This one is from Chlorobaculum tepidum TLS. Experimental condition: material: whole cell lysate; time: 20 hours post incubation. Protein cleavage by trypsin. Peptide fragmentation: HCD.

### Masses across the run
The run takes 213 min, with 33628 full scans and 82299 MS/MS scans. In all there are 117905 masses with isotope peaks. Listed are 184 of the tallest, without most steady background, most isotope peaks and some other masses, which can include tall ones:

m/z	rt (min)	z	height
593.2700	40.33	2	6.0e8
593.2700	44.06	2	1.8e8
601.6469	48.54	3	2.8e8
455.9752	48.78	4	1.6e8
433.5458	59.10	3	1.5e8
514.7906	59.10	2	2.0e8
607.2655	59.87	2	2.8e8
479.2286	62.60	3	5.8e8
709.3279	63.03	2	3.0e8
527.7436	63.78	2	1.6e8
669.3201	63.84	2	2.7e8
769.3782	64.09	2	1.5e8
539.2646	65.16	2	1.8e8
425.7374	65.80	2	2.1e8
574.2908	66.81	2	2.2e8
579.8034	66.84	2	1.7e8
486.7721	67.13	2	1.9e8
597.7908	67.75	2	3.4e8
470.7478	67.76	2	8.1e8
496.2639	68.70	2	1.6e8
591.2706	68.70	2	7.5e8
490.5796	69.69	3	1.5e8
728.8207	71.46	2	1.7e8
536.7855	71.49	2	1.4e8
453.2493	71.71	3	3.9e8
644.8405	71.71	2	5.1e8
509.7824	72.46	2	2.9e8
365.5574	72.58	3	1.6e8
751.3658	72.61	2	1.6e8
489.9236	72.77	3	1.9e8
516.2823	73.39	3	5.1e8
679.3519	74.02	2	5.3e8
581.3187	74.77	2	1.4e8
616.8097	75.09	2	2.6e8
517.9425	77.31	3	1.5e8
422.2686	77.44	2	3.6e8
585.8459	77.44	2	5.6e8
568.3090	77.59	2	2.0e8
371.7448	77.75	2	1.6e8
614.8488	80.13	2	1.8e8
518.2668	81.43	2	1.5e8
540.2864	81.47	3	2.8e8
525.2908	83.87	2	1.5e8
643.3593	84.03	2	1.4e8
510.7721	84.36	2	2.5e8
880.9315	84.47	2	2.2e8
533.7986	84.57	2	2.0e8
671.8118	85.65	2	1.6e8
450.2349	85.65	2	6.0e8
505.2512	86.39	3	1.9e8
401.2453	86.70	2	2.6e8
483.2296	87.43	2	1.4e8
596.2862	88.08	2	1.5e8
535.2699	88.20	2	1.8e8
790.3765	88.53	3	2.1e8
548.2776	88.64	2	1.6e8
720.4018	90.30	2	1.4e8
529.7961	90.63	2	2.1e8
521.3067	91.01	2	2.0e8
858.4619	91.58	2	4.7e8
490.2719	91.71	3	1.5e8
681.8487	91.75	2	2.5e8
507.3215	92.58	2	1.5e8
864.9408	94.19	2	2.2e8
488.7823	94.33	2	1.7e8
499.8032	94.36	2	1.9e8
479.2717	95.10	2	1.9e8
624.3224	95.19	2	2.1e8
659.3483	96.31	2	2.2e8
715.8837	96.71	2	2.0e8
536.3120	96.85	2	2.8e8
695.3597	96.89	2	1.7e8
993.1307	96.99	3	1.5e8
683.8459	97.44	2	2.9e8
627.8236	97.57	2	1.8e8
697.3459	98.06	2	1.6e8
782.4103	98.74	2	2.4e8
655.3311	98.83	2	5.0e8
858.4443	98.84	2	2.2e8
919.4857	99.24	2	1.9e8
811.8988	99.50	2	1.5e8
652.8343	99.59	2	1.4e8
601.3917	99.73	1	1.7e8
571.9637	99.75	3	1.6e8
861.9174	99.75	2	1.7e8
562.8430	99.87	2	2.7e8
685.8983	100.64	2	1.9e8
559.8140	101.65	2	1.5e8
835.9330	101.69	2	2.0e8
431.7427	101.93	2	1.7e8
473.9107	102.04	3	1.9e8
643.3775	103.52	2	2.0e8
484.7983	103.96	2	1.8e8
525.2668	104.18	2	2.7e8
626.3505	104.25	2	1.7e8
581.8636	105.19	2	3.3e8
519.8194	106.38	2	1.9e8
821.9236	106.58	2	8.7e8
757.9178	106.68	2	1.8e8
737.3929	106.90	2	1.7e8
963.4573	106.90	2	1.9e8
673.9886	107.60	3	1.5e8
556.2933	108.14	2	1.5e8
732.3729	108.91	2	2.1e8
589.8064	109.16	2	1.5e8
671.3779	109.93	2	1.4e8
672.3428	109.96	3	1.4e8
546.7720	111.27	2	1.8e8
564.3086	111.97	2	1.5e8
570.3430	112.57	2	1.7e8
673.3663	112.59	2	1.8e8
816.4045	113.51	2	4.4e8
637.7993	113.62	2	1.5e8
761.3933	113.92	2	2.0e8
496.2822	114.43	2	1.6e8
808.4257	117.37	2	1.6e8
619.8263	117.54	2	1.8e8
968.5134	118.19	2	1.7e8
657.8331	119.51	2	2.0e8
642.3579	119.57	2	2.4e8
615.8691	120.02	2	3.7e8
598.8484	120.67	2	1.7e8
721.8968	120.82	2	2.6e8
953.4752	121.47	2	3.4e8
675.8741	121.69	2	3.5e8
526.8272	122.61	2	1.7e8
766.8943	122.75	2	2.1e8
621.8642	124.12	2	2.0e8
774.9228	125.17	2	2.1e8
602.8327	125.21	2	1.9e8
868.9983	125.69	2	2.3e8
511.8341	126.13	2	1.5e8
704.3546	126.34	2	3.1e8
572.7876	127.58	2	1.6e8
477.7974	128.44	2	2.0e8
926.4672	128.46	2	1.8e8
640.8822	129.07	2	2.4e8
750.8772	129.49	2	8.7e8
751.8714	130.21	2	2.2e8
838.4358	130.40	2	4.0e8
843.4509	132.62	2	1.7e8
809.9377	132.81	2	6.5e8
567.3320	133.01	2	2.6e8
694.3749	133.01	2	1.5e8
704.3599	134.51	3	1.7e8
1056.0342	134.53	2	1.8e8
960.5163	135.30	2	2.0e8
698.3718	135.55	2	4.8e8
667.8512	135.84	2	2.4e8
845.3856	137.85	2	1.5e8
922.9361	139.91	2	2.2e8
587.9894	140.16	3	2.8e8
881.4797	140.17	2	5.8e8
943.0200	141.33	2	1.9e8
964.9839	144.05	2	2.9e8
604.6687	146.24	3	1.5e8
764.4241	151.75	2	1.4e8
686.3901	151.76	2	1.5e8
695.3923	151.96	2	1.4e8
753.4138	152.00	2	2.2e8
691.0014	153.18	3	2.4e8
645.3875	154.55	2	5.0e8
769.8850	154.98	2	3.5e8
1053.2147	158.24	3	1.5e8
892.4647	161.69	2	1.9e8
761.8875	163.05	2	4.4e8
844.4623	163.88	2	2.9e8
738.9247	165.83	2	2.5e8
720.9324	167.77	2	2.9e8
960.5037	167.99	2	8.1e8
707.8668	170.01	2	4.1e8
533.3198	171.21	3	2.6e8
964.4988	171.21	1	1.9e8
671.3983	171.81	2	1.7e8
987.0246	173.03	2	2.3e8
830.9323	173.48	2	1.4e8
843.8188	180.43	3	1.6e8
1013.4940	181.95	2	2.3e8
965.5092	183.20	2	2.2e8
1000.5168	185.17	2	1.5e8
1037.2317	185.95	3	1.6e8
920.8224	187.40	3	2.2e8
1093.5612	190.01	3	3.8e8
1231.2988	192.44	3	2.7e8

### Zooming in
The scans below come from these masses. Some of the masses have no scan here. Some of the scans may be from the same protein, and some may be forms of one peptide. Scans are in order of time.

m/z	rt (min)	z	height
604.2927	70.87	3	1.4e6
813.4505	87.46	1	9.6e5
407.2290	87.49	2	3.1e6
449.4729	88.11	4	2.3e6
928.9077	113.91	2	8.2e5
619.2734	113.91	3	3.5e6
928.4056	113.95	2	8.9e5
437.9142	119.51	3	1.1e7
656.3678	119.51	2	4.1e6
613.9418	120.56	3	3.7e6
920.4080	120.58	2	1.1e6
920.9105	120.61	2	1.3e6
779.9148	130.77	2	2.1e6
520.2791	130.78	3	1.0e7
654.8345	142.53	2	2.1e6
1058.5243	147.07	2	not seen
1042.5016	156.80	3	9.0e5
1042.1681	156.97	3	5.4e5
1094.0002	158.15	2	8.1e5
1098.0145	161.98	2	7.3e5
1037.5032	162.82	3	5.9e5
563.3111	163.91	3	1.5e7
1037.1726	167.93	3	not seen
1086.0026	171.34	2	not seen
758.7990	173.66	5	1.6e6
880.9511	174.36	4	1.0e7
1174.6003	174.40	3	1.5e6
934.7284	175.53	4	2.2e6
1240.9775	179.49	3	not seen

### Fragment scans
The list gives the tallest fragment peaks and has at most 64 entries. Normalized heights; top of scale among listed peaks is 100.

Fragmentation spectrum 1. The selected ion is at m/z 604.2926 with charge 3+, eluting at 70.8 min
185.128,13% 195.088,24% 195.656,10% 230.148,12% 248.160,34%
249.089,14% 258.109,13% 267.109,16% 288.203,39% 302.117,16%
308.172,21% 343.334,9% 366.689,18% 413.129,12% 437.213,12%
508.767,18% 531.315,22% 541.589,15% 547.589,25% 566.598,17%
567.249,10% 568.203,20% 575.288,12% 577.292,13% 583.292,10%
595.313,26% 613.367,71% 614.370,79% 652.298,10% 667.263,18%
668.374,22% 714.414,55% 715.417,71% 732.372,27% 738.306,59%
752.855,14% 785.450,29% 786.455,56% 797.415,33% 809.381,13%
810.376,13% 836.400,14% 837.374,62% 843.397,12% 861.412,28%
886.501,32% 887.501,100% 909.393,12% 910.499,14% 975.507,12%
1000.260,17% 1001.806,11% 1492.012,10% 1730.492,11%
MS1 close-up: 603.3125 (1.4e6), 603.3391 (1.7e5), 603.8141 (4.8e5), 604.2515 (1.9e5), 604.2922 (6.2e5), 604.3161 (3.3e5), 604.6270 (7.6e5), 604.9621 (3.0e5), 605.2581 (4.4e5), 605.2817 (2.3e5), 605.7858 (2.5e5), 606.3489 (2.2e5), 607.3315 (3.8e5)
Peptide: LGHEEGDVIEHSM(ox)ITK - confident, 99%
Annotated peaks: y2 = 248.160, y5 = 595.313, y6 = 732.372, y6^2 = 366.689, y7 = 861.412, y14^3 = 547.589, y15^3 = 566.598, b3 = 308.172, b4 = 437.213, b7 = 738.306, b8 = 837.374, b12^2 = 652.298, y2-18 = 230.148, y5-64 = 531.315, y6-64 = 668.374, y7-64 = 797.415, y7-18 = 843.397, y8-64 = 910.499, a8 = 809.381
Probably mixed in: ATM(ox)TATPVELR, charge 2, m/z 603.31; its peaks: y2 = 288.203, y5 = 613.367, y6 = 714.414, y7 = 785.450, y8 = 886.501

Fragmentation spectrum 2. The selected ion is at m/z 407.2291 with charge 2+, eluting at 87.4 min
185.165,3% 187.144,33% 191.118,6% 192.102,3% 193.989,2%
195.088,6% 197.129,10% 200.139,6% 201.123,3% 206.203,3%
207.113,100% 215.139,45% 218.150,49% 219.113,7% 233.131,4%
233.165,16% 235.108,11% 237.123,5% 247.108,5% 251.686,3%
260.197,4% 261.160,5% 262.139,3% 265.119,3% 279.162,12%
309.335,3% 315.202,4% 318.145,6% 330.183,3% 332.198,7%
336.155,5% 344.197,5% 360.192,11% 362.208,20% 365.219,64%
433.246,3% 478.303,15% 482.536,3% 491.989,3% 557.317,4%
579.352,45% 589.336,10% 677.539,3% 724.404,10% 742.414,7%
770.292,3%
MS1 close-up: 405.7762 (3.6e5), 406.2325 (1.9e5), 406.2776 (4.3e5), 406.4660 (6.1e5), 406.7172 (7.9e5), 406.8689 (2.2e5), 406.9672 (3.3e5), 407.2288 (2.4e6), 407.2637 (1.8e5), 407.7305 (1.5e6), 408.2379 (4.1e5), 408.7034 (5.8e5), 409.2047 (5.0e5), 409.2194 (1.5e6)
Peptide: AYTLFAK - confident, 99%
Annotated peaks: y2 = 218.150, y3 = 365.219, y4 = 478.303, y5 = 579.352, y6 = 742.414, b2 = 235.108, b3 = 336.155, y2-18 = 200.139, y2-17 = 201.123, y6-18 = 724.404, b3-18 = 318.145, a2 = 207.113, int TL-28 = 187.144, int FA-28 = 191.118, int TL-18 = 197.129, int TL = 215.139, int FA = 219.113, int LF-28 = 233.165, int YT-28 = 237.123, int YT-18 = 247.108, int LF = 261.160, int YT = 265.119, int LFA = 332.198, int TLF-18 = 344.197, int TLF = 362.208, int TLFA = 433.246

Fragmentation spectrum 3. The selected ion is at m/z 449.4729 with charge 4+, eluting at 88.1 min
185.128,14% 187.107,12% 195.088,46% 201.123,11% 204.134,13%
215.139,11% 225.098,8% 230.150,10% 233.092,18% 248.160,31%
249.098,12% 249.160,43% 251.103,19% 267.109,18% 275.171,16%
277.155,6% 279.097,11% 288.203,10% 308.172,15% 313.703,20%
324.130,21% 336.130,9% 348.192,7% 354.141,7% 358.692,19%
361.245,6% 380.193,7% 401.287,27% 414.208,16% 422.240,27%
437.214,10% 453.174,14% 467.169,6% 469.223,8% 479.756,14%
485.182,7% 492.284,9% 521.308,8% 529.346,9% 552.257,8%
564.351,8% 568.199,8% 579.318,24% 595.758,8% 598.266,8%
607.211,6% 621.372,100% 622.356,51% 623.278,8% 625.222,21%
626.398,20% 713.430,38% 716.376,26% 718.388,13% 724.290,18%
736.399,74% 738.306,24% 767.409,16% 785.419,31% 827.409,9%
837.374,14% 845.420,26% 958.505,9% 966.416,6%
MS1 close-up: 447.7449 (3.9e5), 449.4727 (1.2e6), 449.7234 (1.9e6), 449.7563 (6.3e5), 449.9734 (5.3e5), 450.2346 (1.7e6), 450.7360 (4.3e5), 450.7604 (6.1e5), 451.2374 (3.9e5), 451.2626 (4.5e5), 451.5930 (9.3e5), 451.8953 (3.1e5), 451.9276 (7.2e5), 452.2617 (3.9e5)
Against scan 1, the neutral mass is about 15.99 Da lighter. Shared peaks include that scan's b3, b4, b7, b8 and y2. Shifted by that mass, divided by the ion's charge: scan 1's y5 to 579.318, y6 to 716.376, y6^2 to 358.692, y7 to 845.420.
Peptide: LGHEEGDVIEHSMITK - confident, 99%
Annotated peaks: y2 = 248.160, y3 = 361.245, y4 = 492.284, y5 = 579.318, y6 = 716.376, y6^2 = 358.692, y7 = 845.420, y8 = 958.505, y8^2 = 479.756, b3 = 308.172, b4 = 437.214, b6 = 623.278, b7 = 738.306, b8 = 837.374, y2-18 = 230.150, y7-18 = 827.409, y7-18^2 = 414.208, int GHE = 324.130, int EHS-18 = 336.130, int EHS = 354.141, int IEH = 380.193, int GHEE = 453.174, int HSMI = 469.223, int EHSM = 485.182
Probably mixed in: AISPQILR, charge 2, m/z 449.28; its peaks: b2 = 185.128, y2 = 288.203, y3 = 401.287, y4 = 529.346, y5 = 626.398, y6 = 713.430

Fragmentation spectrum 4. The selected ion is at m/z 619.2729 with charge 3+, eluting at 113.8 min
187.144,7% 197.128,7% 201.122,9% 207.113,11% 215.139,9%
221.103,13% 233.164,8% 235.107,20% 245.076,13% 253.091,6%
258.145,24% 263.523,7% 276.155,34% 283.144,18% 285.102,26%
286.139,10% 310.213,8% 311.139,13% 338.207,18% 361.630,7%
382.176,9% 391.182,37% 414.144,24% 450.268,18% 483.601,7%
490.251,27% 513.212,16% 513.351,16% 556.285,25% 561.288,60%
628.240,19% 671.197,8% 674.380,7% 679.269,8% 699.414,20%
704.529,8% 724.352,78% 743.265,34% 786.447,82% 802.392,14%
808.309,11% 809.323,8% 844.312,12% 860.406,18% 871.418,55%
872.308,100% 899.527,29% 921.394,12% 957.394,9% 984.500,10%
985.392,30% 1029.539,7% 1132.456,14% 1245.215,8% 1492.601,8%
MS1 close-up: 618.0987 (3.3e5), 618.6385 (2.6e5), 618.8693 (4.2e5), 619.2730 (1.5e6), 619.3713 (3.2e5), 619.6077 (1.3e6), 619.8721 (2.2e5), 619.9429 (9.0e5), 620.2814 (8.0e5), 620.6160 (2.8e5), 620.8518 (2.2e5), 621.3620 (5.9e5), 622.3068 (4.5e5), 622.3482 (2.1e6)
Peptide: M(ox)HEVDDELFYAVDEK - confident, 99%
Annotated peaks: y2 = 276.155, y3 = 391.182, y4 = 490.251, y5 = 561.288, y6 = 724.352, y7 = 871.418, y8 = 984.500, b2 = 285.102, b3 = 414.144, b4 = 513.212, b5 = 628.240, b6 = 743.265, b7 = 872.308, b8 = 985.392, b9 = 1132.456, y2-18 = 258.145, b2-64 = 221.103, b6-64 = 679.269, b7-64 = 808.309, b8-64 = 921.394, a7 = 844.312, a8 = 957.394, int YA-28 = 207.113, int YA = 235.107, int DE = 245.076, int FY-28 = 283.144, int AVD = 286.139, int FY = 311.139, int FYA = 382.176

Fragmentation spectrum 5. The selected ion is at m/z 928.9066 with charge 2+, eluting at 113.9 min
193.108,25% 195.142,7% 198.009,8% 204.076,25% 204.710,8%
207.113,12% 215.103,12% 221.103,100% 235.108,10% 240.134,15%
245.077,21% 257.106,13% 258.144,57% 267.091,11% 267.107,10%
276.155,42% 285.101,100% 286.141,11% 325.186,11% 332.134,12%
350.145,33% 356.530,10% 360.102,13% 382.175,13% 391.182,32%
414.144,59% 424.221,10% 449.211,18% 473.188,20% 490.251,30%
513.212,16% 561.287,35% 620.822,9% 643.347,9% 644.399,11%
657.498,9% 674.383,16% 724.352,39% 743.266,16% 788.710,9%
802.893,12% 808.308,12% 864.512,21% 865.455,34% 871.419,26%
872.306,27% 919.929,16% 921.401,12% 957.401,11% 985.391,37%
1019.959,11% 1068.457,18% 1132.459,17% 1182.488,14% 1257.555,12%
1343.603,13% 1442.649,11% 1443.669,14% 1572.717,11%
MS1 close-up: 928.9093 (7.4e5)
Peptide: M(ox)HEVDDELFYAVDEK as its M+1 isotope - probable, 95%
Annotated peaks: y2 = 276.155, y3 = 391.182, y4 = 490.251, y5 = 561.287, y6 = 724.352, y7 = 871.419, y11 = 1343.603, b2 = 285.101, b3 = 414.144, b4 = 513.212, b6 = 743.266, b7 = 872.306, b8 = 985.391, b9 = 1132.459, y2-18 = 258.144, b2-64 = 221.103, b2-18 = 267.091, b3-64 = 350.145, b4-64 = 449.211, b7-64 = 808.308, b9-64 = 1068.457, a2 = 257.106, a8 = 957.401, int YA-28 = 207.113, int VD = 215.103, int YA = 235.108, int DE = 245.077, int HE = 267.107, int AVD = 286.141, int DDE = 360.102, int FYA = 382.175, int LFY = 424.221, int DDEL = 473.188

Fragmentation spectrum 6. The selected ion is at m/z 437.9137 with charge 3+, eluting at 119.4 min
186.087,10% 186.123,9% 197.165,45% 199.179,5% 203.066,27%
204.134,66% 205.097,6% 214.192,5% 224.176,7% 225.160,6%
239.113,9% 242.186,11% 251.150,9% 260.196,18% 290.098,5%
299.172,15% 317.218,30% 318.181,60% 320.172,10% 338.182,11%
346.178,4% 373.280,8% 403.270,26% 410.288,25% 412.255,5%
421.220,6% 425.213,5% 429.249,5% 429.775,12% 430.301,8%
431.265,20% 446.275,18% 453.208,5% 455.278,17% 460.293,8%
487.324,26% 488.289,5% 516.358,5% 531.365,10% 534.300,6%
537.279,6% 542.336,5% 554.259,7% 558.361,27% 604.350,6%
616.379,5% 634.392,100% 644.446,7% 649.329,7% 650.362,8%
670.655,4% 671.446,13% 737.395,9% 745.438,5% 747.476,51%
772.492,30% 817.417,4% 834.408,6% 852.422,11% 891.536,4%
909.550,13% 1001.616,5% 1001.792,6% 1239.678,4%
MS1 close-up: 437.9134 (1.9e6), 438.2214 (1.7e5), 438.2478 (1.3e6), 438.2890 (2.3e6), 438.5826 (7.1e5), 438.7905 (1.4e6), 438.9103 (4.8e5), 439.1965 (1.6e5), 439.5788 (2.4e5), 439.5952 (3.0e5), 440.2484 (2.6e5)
Peptide: SDSLHTIGQLLK - confident, 99%
Annotated peaks: y2 = 260.196, y3 = 373.280, y5 = 558.361, y6 = 671.446, y7 = 772.492, y8 = 909.550, y8^2 = 455.278, b2 = 203.066, b3 = 290.098, y8-18 = 891.536, y8-18^2 = 446.275
Probably mixed in: KIFGLIGK, charge 2, m/z 438.29; its peaks: y2 = 204.134, b2 = 242.186, y3 = 317.218, y4 = 430.301, y5 = 487.324, y6 = 634.392, y7 = 747.476

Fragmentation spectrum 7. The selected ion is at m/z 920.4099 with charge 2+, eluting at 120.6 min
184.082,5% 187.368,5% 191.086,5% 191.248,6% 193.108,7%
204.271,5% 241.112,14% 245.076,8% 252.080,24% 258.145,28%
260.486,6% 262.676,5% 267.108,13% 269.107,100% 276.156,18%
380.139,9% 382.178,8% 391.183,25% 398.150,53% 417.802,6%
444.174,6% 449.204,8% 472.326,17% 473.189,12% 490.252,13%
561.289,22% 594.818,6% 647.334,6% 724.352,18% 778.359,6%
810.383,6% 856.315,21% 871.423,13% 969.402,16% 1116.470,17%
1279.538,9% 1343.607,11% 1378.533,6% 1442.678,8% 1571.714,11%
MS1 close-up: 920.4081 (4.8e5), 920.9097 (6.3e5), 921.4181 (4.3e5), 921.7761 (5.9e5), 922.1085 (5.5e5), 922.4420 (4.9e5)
Compared with scan 4, the neutral mass is about 15.99 Da lighter. Recurring here: scan 4's y2, y3, y4, y5, y6 and y7. Shifted by that mass: that scan's b2 to 269.107, b3 to 398.150, b7 to 856.315, b8 to 969.402, b9 to 1116.470.
Peptide: MHEVDDELFYAVDEK - confident, 99%
Annotated peaks: y2 = 276.156, y3 = 391.183, y4 = 490.252, y5 = 561.289, y6 = 724.352, y7 = 871.423, y11 = 1343.607, y12 = 1442.678, y13 = 1571.714, b2 = 269.107, b3 = 398.150, b7 = 856.315, b8 = 969.402, b9 = 1116.470, b10 = 1279.538, y2-18 = 258.145, b3-18 = 380.139, a2 = 241.112, int DE = 245.076, int HE = 267.108, int FYA = 382.178, int YAVD = 449.204, int DDEL = 473.189

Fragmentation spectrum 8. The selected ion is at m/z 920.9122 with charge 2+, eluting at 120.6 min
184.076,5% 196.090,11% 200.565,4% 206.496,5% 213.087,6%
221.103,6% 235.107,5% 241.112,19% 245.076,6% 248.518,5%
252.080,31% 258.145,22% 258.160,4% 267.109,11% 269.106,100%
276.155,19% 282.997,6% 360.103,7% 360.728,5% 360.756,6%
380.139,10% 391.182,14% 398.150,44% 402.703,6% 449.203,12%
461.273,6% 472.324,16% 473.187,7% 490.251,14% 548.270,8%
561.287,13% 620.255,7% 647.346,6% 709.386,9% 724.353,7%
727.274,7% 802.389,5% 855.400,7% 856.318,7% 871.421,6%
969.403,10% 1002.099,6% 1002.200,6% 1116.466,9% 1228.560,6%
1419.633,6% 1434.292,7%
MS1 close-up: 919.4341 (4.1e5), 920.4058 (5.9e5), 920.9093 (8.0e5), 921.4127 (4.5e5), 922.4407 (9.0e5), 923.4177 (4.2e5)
Peptide: MHEVDDELFYAVDEK as its M+1 isotope - confident, 99%
Annotated peaks: y2 = 276.155, y3 = 391.182, y4 = 490.251, y5 = 561.287, y6 = 724.353, y7 = 871.421, b2 = 269.106, b3 = 398.150, b6 = 727.274, b7 = 856.318, b8 = 969.403, b9 = 1116.466, y2-18 = 258.145, y9-18^2 = 548.270, b3-18 = 380.139, a2 = 241.112, int YA = 235.107, int DE = 245.076, int HE = 267.109, int DDE = 360.103, int YAVD = 449.203, int DDEL = 473.187

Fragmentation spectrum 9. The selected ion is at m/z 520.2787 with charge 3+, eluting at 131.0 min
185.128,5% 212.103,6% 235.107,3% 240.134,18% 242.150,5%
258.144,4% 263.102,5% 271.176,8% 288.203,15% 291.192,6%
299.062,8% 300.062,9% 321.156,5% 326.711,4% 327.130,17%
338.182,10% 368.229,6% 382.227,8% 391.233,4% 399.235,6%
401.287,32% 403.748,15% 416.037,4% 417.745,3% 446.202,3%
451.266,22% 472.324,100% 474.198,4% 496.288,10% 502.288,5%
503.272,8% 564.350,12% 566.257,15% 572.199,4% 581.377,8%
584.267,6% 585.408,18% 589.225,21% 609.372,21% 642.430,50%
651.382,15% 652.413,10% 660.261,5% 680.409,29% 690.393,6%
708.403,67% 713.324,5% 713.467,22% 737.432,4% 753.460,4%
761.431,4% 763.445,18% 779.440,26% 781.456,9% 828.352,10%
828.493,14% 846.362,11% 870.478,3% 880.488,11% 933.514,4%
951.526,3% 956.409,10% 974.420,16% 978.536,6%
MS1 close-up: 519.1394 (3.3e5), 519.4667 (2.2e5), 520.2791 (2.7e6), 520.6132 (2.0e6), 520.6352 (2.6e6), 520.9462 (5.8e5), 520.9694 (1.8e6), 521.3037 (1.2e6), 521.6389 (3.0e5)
Peptide: EKPNDFDAGLALLR - confident, 99%
Annotated peaks: y2 = 288.203, y3 = 401.287, y4 = 472.324, y5 = 585.408, y6 = 642.430, y7 = 713.467, y8 = 828.493, b2 = 258.144, b5 = 584.267, b7 = 846.362, b9 = 974.420, y2-17 = 271.176, b2-18 = 240.134, b5-18 = 566.257, b6-18 = 713.324, b7-18 = 828.352, b9-18 = 956.409, int LA = 185.128, int PN = 212.103, int DF-28 = 235.107, int AGL = 242.150, int DF = 263.102, int PND = 327.130, int PNDF = 474.198, int PNDFD = 589.225, int PNDFDA = 660.261
Probably mixed in: LREPLATAGSLLYR, charge 3, m/z 520.63; its peaks: y2 = 338.182, b3 = 399.235, y3 = 451.266, b4 = 496.288, y4 = 564.350, b5 = 609.372, y5 = 651.382, b6 = 680.409, y6 = 708.403, y7 = 779.440, b7 = 781.456, y8 = 880.488, y9 = 951.526

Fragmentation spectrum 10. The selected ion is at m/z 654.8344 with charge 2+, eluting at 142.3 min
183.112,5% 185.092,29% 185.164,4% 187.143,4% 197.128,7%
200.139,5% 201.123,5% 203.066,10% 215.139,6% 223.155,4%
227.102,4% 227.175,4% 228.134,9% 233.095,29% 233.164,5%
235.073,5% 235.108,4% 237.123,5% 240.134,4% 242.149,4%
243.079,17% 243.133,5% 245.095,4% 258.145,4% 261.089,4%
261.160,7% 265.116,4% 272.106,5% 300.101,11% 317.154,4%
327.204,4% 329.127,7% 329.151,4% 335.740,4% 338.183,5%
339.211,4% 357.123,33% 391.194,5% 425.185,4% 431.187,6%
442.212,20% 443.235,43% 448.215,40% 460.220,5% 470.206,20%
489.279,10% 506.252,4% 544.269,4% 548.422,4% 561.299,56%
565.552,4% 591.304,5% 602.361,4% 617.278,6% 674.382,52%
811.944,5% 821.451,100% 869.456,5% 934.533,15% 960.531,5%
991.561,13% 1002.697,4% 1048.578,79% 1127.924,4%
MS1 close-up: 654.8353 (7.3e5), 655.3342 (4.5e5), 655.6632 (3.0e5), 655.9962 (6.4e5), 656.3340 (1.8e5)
Peptide: EMGGLFILGSER - confident, 99%
Annotated peaks: y3 = 391.194, y4 = 448.215, y5 = 561.299, y6 = 674.382, y7 = 821.451, y8 = 934.533, y9 = 991.561, y10 = 1048.578, b2 = 261.089, y4-17 = 431.187, y5-17 = 544.269, b2-18 = 243.079, b3-18 = 300.101, b4-18 = 357.123, b5-18 = 470.206, b6-18 = 617.278, a2 = 233.095, int IL = 227.175, int GGL = 228.134, int LF-28 = 233.164, int LGS-18 = 240.134, int LGS = 258.145, int LF = 261.160

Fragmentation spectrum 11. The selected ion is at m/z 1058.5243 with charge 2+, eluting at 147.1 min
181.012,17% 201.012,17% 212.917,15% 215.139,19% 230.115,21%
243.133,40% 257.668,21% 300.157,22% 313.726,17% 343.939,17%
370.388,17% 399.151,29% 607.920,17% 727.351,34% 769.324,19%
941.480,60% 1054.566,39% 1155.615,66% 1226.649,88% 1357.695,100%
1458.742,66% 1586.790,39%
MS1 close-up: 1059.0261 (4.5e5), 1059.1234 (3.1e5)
Peptide: IEGETQTMATITIQNYFR - confident, 99%
Annotated peaks: y5 = 727.351, y7 = 941.480, y8 = 1054.566, y9 = 1155.615, y10 = 1226.649, y11 = 1357.695, y12 = 1458.742, y13 = 1586.790, b2 = 243.133, b3 = 300.157, a2 = 215.139, int TQ = 230.115

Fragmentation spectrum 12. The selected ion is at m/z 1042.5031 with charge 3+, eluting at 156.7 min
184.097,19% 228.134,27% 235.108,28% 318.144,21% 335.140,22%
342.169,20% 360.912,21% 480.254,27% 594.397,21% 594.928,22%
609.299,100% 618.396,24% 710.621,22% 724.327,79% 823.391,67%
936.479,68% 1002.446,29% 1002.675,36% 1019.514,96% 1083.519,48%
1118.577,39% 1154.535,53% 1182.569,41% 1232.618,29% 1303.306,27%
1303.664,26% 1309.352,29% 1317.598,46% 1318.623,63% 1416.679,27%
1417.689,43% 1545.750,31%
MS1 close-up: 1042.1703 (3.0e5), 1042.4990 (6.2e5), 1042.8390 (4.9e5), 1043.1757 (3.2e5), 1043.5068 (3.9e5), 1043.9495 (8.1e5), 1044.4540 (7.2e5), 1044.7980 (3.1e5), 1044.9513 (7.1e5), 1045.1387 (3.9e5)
Peptide: AYTLFAKDDEYVVQNGQVM(ox)IVDEFTGR as its M+1 isotope - probable, 85%; else AYTLFAKDDEYVVQN(deam)GQVM(ox)IVDEFTGR - unlikely, 5%
Either deamidation, or the instrument picked a heavier isotope.
Annotated peaks for the first candidate: y4 = 480.254, y5 = 609.299, y6 = 724.327, y7 = 823.391, y8 = 936.479, y9 = 1083.519, y10 = 1182.569, b2 = 235.108, b10 = 1154.535, b11 = 1317.598, b12 = 1416.679, y9-64 = 1019.514, y10-64 = 1118.577, y12-64 = 1303.664, b3-18 = 318.144, int VQ = 228.134, b12 M+1 = 1417.689

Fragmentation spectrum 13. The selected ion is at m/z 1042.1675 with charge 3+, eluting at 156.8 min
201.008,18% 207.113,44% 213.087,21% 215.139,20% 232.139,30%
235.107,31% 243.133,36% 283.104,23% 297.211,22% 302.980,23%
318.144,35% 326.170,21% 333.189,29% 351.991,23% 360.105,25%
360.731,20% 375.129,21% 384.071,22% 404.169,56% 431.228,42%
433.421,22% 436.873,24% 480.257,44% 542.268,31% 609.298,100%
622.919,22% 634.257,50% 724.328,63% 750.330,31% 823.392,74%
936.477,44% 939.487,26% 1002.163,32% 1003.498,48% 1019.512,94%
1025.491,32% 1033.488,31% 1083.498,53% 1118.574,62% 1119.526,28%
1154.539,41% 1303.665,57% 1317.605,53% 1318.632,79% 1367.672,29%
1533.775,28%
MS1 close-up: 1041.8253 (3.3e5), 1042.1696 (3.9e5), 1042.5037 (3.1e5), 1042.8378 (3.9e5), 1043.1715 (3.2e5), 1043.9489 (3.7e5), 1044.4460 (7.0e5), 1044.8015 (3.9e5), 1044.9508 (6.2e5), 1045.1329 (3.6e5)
Peptide: AYTLFAKDDEYVVQNGQVM(ox)IVDEFTGR - confident, 99%
Annotated peaks: y2 = 232.139, y3 = 333.189, y4 = 480.257, y5 = 609.298, y6 = 724.328, y7 = 823.392, y8 = 936.477, y9 = 1083.498, y9^2 = 542.268, y12 = 1367.672, b2 = 235.107, b9 = 1025.491, b10 = 1154.539, b11 = 1317.605, y9-64 = 1019.512, y12-64 = 1303.665, b3-18 = 318.144, b4-18 = 431.228, a2 = 207.113, int TL = 215.139, int DDE = 360.105

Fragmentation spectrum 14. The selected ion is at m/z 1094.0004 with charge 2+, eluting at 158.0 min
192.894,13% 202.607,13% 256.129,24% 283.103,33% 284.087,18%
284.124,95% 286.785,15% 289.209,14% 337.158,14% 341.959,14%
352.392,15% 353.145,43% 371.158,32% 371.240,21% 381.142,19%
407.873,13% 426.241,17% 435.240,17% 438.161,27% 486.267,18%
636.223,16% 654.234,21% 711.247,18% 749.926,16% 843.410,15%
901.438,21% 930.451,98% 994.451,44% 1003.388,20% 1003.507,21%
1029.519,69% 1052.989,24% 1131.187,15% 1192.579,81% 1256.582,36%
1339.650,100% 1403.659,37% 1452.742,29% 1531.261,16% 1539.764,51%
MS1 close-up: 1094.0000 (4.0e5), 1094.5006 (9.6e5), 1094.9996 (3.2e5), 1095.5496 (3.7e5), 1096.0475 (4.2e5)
Peptide: QGDPGESIFYVSLEDDLM(ox)R - possible, 60%; else anything else - possible, 40%
Annotated peaks: y3 = 435.240, y8 = 994.451, y10 = 1256.582, y11 = 1403.659, y3-64 = 371.240, y4-64 = 486.267, y8-64 = 930.451, y9-64 = 1029.519, y10-64 = 1192.579, y11-64 = 1339.650, y12-64 = 1452.742, y13-64 = 1539.764, b3-18 = 283.103, b3-17 = 284.087, b4-17 = 381.142, b5-17 = 438.161, b7-17 = 654.234, int PGE = 284.124, int PGES = 371.158

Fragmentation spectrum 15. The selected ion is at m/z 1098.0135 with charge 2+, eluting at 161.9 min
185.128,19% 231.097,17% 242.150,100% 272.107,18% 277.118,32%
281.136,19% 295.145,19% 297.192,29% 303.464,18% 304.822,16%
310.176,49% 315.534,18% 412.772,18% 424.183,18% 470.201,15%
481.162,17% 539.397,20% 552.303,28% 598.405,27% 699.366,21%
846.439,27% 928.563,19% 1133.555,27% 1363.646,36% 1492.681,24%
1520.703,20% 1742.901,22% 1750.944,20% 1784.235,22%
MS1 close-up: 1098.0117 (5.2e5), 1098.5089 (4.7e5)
Peptide: LAGMTGTAETEASEFFEIYK - probable, 90%
Annotated peaks: y2 = 310.176, y4 = 552.303, y5 = 699.366, y6 = 846.439, y9 = 1133.555, y11 = 1363.646, y12 = 1492.681, b2 = 185.128, b3 = 242.150, int ET = 231.097, int EF = 277.118, int FF = 295.145, int EFF = 424.183

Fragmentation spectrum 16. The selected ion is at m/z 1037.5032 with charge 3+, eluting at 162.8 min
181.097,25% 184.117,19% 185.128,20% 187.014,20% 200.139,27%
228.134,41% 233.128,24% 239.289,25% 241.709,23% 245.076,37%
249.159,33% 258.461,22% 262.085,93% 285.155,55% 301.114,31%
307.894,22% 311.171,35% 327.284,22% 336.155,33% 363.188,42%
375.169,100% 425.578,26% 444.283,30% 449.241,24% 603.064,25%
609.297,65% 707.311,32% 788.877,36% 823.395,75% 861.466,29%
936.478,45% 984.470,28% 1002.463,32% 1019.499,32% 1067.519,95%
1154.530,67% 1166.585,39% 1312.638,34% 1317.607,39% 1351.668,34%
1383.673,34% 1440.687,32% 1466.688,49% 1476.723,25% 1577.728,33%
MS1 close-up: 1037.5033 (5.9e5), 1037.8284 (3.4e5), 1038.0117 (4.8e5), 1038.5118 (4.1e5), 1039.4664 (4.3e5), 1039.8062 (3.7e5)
Peptide: AYTLFAKDDEYVVQN(deam)GQVMIVDEFTGR as its M+1 isotope - probable, 90%
Annotated peaks: y5 = 609.297, y7 = 823.395, y8 = 936.478, y9 = 1067.519, y10 = 1166.585, y12 = 1351.668, y13 = 1466.688, b3 = 336.155, b4 = 449.241, b10 = 1154.530, b11 = 1317.607, y14-17 = 1577.728, y14-18^2 = 788.877, int GQV = 285.155, int QN(deam)G = 301.114

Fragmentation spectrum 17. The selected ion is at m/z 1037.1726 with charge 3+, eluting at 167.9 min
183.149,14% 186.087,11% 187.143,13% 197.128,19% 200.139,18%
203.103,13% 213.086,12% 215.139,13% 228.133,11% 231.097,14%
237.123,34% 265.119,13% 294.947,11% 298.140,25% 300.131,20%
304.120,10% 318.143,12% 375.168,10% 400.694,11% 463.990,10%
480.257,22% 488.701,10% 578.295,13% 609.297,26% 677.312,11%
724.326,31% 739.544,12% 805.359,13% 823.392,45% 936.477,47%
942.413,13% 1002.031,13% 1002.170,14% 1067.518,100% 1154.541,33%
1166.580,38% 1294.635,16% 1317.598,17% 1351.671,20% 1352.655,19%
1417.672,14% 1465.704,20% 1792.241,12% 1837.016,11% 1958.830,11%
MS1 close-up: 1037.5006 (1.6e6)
Peptide: AYTLFAKDDEYVVQNGQVMIVDEFTGR as its M+1 isotope - probable, 90%
Annotated peaks: y4 = 480.257, y5 = 609.297, y6 = 724.326, y7 = 823.392, y8 = 936.477, y9 = 1067.518, y10 = 1166.580, y11 = 1294.635, y12 = 1351.671, y13 = 1465.704, b10 = 1154.541, b11 = 1317.598, b3-18 = 318.143, b5-18 = 578.295, int GQ = 186.087, int TL-28 = 187.143, int TL-18 = 197.128, int AK = 200.139, int TL = 215.139, int VQ = 228.133, int YT-28 = 237.123, int YT = 265.119, int QNG = 300.131

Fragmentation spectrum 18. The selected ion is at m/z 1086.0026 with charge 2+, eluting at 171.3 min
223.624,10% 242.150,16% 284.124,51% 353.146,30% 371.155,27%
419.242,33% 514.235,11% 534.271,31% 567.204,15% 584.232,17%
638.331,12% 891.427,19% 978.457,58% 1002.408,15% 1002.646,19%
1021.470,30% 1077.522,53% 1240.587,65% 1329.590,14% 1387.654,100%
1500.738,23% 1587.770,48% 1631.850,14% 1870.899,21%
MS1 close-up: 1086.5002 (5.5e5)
Peptide: QGDPGESIFYVSLEDDLMR - confident, 99%
Annotated peaks: y3 = 419.242, y4 = 534.271, y7 = 891.427, y8 = 978.457, y9 = 1077.522, y10 = 1240.587, y11 = 1387.654, y12 = 1500.738, y13 = 1587.770, y16 = 1870.899, b6 = 584.232, b6-17 = 567.204, int PGE = 284.124, int PGES = 371.155

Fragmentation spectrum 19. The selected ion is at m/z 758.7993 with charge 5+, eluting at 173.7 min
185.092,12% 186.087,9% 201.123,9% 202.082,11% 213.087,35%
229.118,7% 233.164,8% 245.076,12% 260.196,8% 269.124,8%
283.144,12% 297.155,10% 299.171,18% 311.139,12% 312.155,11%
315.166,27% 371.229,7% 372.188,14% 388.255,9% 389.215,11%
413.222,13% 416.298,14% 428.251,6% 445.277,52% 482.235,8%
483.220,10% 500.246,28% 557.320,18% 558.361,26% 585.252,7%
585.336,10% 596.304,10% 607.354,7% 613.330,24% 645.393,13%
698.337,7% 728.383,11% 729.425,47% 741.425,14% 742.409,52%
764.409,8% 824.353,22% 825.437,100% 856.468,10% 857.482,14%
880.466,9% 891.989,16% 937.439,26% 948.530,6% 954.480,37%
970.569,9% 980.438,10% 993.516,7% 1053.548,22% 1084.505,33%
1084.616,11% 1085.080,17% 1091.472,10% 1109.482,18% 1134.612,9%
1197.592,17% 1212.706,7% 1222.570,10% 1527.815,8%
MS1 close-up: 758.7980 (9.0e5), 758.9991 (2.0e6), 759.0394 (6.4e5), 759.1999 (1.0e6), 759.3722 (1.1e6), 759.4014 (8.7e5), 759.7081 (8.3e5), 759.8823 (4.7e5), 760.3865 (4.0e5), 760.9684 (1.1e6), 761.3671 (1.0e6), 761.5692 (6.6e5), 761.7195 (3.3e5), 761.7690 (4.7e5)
Peptide: LSHQDQDLFLLPDVGSEIAAIEADKNLQPTDKIR - confident, 99%
Annotated peaks: y3 = 416.298, y6 = 729.425, y7 = 857.482, y8 = 970.569, y9 = 1084.616, y10 = 1212.706, y13 = 1527.815, y13^2 = 764.409, y15^2 = 856.468, y16^2 = 891.989, y17^2 = 948.530, y20^2 = 1085.080, y21^2 = 1134.612, b2 = 201.123, b7 = 824.353, b8 = 937.439, b9 = 1084.505, b10 = 1197.592, b29^3 = 1053.548, int PDV = 312.155, int ADK = 315.166, int PDVGSE = 585.252
Probably mixed in: M(ox)LGFEGTIDELVEPGNPVWR, charge 3, m/z 759.04; its peaks: y4 = 557.320, y6 = 728.383, y7 = 825.437, y8 = 954.480, b9 = 980.438, b10 = 1109.482, b11 = 1222.570

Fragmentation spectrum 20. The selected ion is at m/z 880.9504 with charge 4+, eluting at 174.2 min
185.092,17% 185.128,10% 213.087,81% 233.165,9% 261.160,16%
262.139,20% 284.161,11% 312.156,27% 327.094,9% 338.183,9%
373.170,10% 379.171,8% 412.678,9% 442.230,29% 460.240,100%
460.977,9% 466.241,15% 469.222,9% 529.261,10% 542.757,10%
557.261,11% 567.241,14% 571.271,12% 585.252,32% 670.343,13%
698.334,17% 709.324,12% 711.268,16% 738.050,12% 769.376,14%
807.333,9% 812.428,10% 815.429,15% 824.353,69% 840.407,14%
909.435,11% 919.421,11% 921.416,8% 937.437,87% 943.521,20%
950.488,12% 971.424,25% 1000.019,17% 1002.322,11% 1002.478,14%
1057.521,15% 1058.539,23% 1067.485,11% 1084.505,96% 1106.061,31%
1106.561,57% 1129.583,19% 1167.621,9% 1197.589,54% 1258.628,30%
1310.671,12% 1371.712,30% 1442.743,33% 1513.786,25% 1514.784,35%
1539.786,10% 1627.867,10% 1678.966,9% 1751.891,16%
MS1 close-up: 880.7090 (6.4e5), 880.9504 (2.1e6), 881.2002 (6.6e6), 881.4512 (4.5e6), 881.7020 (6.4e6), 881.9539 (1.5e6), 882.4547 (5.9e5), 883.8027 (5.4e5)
Against scan 19, the neutral mass is about 269.19 Da lighter. Shared peaks include scan 19's b7, b8, b9 and b10. Shifted by that mass, divided by the ion's charge: that scan's y6 to 460.240 (y4 here), y9 to 815.429 (y7 here), y10 to 943.521 (y8 here), y13 to 1258.628 (y11 here), y20^2 to 950.488 (y18^2 here).
Peptide: LSHQDQDLFLLPDVGSEIAAIEADKNLQPTDK - confident, 99%
Annotated peaks: y2 = 262.139, y4 = 460.240, y7 = 815.429, y8 = 943.521, y9 = 1058.539, y10 = 1129.583, y11 = 1258.628, y12 = 1371.712, y13 = 1442.743, y14 = 1513.786, y18^2 = 950.488, y19^2 = 1000.019, y21^2 = 1106.061, b3 = 338.183, b4 = 466.241, b6 = 709.324, b7 = 824.353, b7^2 = 412.678, b8 = 937.437, b8^2 = 469.222, b9 = 1084.505, b9^2 = 542.757, b10 = 1197.589, b11 = 1310.671, y4-18 = 442.230, y5-17 = 571.271, b7-17 = 807.333, b8-18 = 919.421, b9-17 = 1067.485, int PD-28 = 185.092, int IA = 185.128, int PD = 213.087, int LF-28 = 233.165, int LF = 261.160, int PDV = 312.156, int VGSE = 373.170, int PDVGSE = 585.252, y21^2 M+1 = 1106.561, y14 M+1 = 1514.784

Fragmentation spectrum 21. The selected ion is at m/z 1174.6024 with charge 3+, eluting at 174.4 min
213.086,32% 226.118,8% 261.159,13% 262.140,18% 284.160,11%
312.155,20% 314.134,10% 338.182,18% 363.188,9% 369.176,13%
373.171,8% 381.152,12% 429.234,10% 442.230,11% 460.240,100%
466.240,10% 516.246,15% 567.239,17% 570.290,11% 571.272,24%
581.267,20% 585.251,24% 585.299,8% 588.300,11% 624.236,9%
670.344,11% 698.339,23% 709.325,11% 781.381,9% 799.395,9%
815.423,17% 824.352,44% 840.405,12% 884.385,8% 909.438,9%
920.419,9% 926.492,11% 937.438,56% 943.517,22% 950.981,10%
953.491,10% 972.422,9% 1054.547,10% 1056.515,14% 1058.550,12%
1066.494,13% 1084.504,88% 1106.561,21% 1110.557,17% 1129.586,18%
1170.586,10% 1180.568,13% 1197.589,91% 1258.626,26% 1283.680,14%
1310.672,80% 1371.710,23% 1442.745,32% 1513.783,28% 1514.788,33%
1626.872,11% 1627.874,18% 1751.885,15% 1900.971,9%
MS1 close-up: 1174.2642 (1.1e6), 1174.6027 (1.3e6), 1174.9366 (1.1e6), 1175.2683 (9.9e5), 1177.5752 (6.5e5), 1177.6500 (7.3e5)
Peptide: LSHQDQDLFLLPDVGSEIAAIEADKNLQPTDK as its M+1 isotope - confident, 99%
Annotated peaks: y2 = 262.140, y3 = 363.188, y4 = 460.240, y5 = 588.300, y7 = 815.423, y8 = 943.517, y9 = 1058.550, y10 = 1129.586, y11 = 1258.626, y12 = 1371.710, y13 = 1442.745, y14 = 1513.783, y15 = 1626.872, b3 = 338.182, b4 = 466.240, b5 = 581.267, b6 = 709.325, b7 = 824.352, b8 = 937.438, b9 = 1084.504, b10 = 1197.589, b11 = 1310.672, y4-18 = 442.230, y5-18 = 570.290, y5-17 = 571.272, y8-17 = 926.492, y24-18^2 = 1283.680, b8-17 = 920.419, b9-18 = 1066.494, b10-17 = 1180.568, a8 = 909.438, a9 = 1056.515, int PD = 213.086, int QP = 226.118, int LF = 261.159, int PDV = 312.155, int PTD = 314.134, int PDVG = 369.176, int VGSE = 373.171, int HQD = 381.152, int PDVGSE = 585.251, y14 M+1 = 1514.788, y15 M+1 = 1627.874

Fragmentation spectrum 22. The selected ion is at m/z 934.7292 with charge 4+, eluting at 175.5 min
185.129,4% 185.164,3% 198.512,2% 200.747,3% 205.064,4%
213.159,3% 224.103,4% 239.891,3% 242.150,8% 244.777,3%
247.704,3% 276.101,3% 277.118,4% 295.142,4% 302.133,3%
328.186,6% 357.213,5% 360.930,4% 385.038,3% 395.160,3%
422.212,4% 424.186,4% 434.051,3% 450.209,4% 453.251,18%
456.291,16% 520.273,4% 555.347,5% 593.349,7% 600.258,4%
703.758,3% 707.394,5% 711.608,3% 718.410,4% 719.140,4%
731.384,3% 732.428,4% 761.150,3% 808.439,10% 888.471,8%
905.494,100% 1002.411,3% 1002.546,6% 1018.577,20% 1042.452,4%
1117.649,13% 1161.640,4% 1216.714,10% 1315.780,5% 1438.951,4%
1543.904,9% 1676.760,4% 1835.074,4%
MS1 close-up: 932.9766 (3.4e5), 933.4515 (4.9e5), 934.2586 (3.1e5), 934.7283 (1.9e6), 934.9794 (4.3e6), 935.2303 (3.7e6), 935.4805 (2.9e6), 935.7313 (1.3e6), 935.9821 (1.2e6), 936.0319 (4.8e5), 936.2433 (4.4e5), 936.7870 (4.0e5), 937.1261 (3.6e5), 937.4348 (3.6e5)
Peptide: LAGM(ox)TGTAETEASEFFEIYKLDVVVIPTNHPIAR - probable, 90%
Annotated peaks: y4 = 456.291, y5 = 593.349, y6 = 707.394, y7 = 808.439, y8 = 905.494, y8^2 = 453.251, y9 = 1018.577, y10 = 1117.649, y11 = 1216.714, y12 = 1315.780, y14 = 1543.904, b2 = 185.129, b3 = 242.150, y8-17 = 888.471, int VI-28 = 185.164, int GM(ox) = 205.064, int VI = 213.159, int AGM(ox) = 276.101, int EF = 277.118, int FF = 295.142, int TAE = 302.133, int LDV = 328.186, int KLD = 357.213, int EFF = 424.186, int PTNH = 450.209, int YKLD = 520.273

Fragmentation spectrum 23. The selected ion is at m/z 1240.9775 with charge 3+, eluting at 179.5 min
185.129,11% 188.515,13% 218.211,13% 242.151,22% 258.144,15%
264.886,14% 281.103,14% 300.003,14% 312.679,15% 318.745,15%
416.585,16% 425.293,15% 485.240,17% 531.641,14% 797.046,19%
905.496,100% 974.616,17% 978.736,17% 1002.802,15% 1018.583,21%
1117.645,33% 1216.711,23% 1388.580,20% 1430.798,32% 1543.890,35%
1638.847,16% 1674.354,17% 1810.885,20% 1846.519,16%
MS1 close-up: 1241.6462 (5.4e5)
Peptide: LAGMTGTAETEASEFFEIYKLDVVVIPTNHPIAR as its M+1 isotope - probable, 90%
Annotated peaks: y8 = 905.496, y9 = 1018.583, y10 = 1117.645, y11 = 1216.711, y13 = 1430.798, y14 = 1543.890, y30^2 = 1674.354, b2 = 185.129, b3 = 242.151

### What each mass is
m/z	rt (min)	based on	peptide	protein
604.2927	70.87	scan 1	LGHEEGDVIEHSM(ox)ITK	secA
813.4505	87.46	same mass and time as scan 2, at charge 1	AYTLFAK	secA
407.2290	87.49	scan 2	AYTLFAK	secA
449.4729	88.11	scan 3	LGHEEGDVIEHSMITK	secA
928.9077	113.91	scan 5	M(ox)HEVDDELFYAVDEK as its M+1 isotope	secA
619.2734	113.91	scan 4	M(ox)HEVDDELFYAVDEK	secA
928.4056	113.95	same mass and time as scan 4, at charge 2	M(ox)HEVDDELFYAVDEK	secA
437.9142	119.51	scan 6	SDSLHTIGQLLK	secA
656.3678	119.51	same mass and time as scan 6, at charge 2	SDSLHTIGQLLK	secA
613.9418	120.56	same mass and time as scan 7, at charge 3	MHEVDDELFYAVDEK	secA
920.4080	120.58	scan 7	MHEVDDELFYAVDEK	secA
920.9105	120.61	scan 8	MHEVDDELFYAVDEK as its M+1 isotope	secA
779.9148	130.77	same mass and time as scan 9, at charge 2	EKPNDFDAGLALLR	secA
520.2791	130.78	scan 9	EKPNDFDAGLALLR	secA
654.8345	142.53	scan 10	EMGGLFILGSER	secA
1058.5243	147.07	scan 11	IEGETQTMATITIQNYFR	secA
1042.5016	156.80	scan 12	AYTLFAKDDEYVVQNGQVM(ox)IVDEFTGR as its M+1 isotope	secA
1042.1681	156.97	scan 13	AYTLFAKDDEYVVQNGQVM(ox)IVDEFTGR	secA
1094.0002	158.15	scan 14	QGDPGESIFYVSLEDDLM(ox)R (uncertain)	secA, if the peptide is right
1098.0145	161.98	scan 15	LAGMTGTAETEASEFFEIYK	secA
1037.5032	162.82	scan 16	AYTLFAKDDEYVVQN(deam)GQVMIVDEFTGR as its M+1 isotope	secA
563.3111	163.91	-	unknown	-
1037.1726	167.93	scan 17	AYTLFAKDDEYVVQNGQVMIVDEFTGR as its M+1 isotope	secA
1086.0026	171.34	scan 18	QGDPGESIFYVSLEDDLMR	secA
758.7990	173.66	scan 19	LSHQDQDLFLLPDVGSEIAAIEADKNLQPTDKIR	secA
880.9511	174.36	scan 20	LSHQDQDLFLLPDVGSEIAAIEADKNLQPTDK	secA
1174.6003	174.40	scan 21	LSHQDQDLFLLPDVGSEIAAIEADKNLQPTDK as its M+1 isotope	secA
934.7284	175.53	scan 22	LAGM(ox)TGTAETEASEFFEIYKLDVVVIPTNHPIAR	secA
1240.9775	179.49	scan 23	LAGMTGTAETEASEFFEIYKLDVVVIPTNHPIAR as its M+1 isotope	secA

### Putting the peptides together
- Scans 1, 2, 3, 4, 5, 6, 7, 8, 9, 10, 11, 12, 13, 15, 16, 17, 18, 19, 20, 21, 22 and 23: 13 peptides of Protein translocase subunit SecA (secA, Q8KD18). These scans cover residues 325-338, 377-391, 408-441, 454-492, 515-532, 537-570, 671-682, 699-717 and 731-746 of its 1031 residues. Scan 14 may belong here too.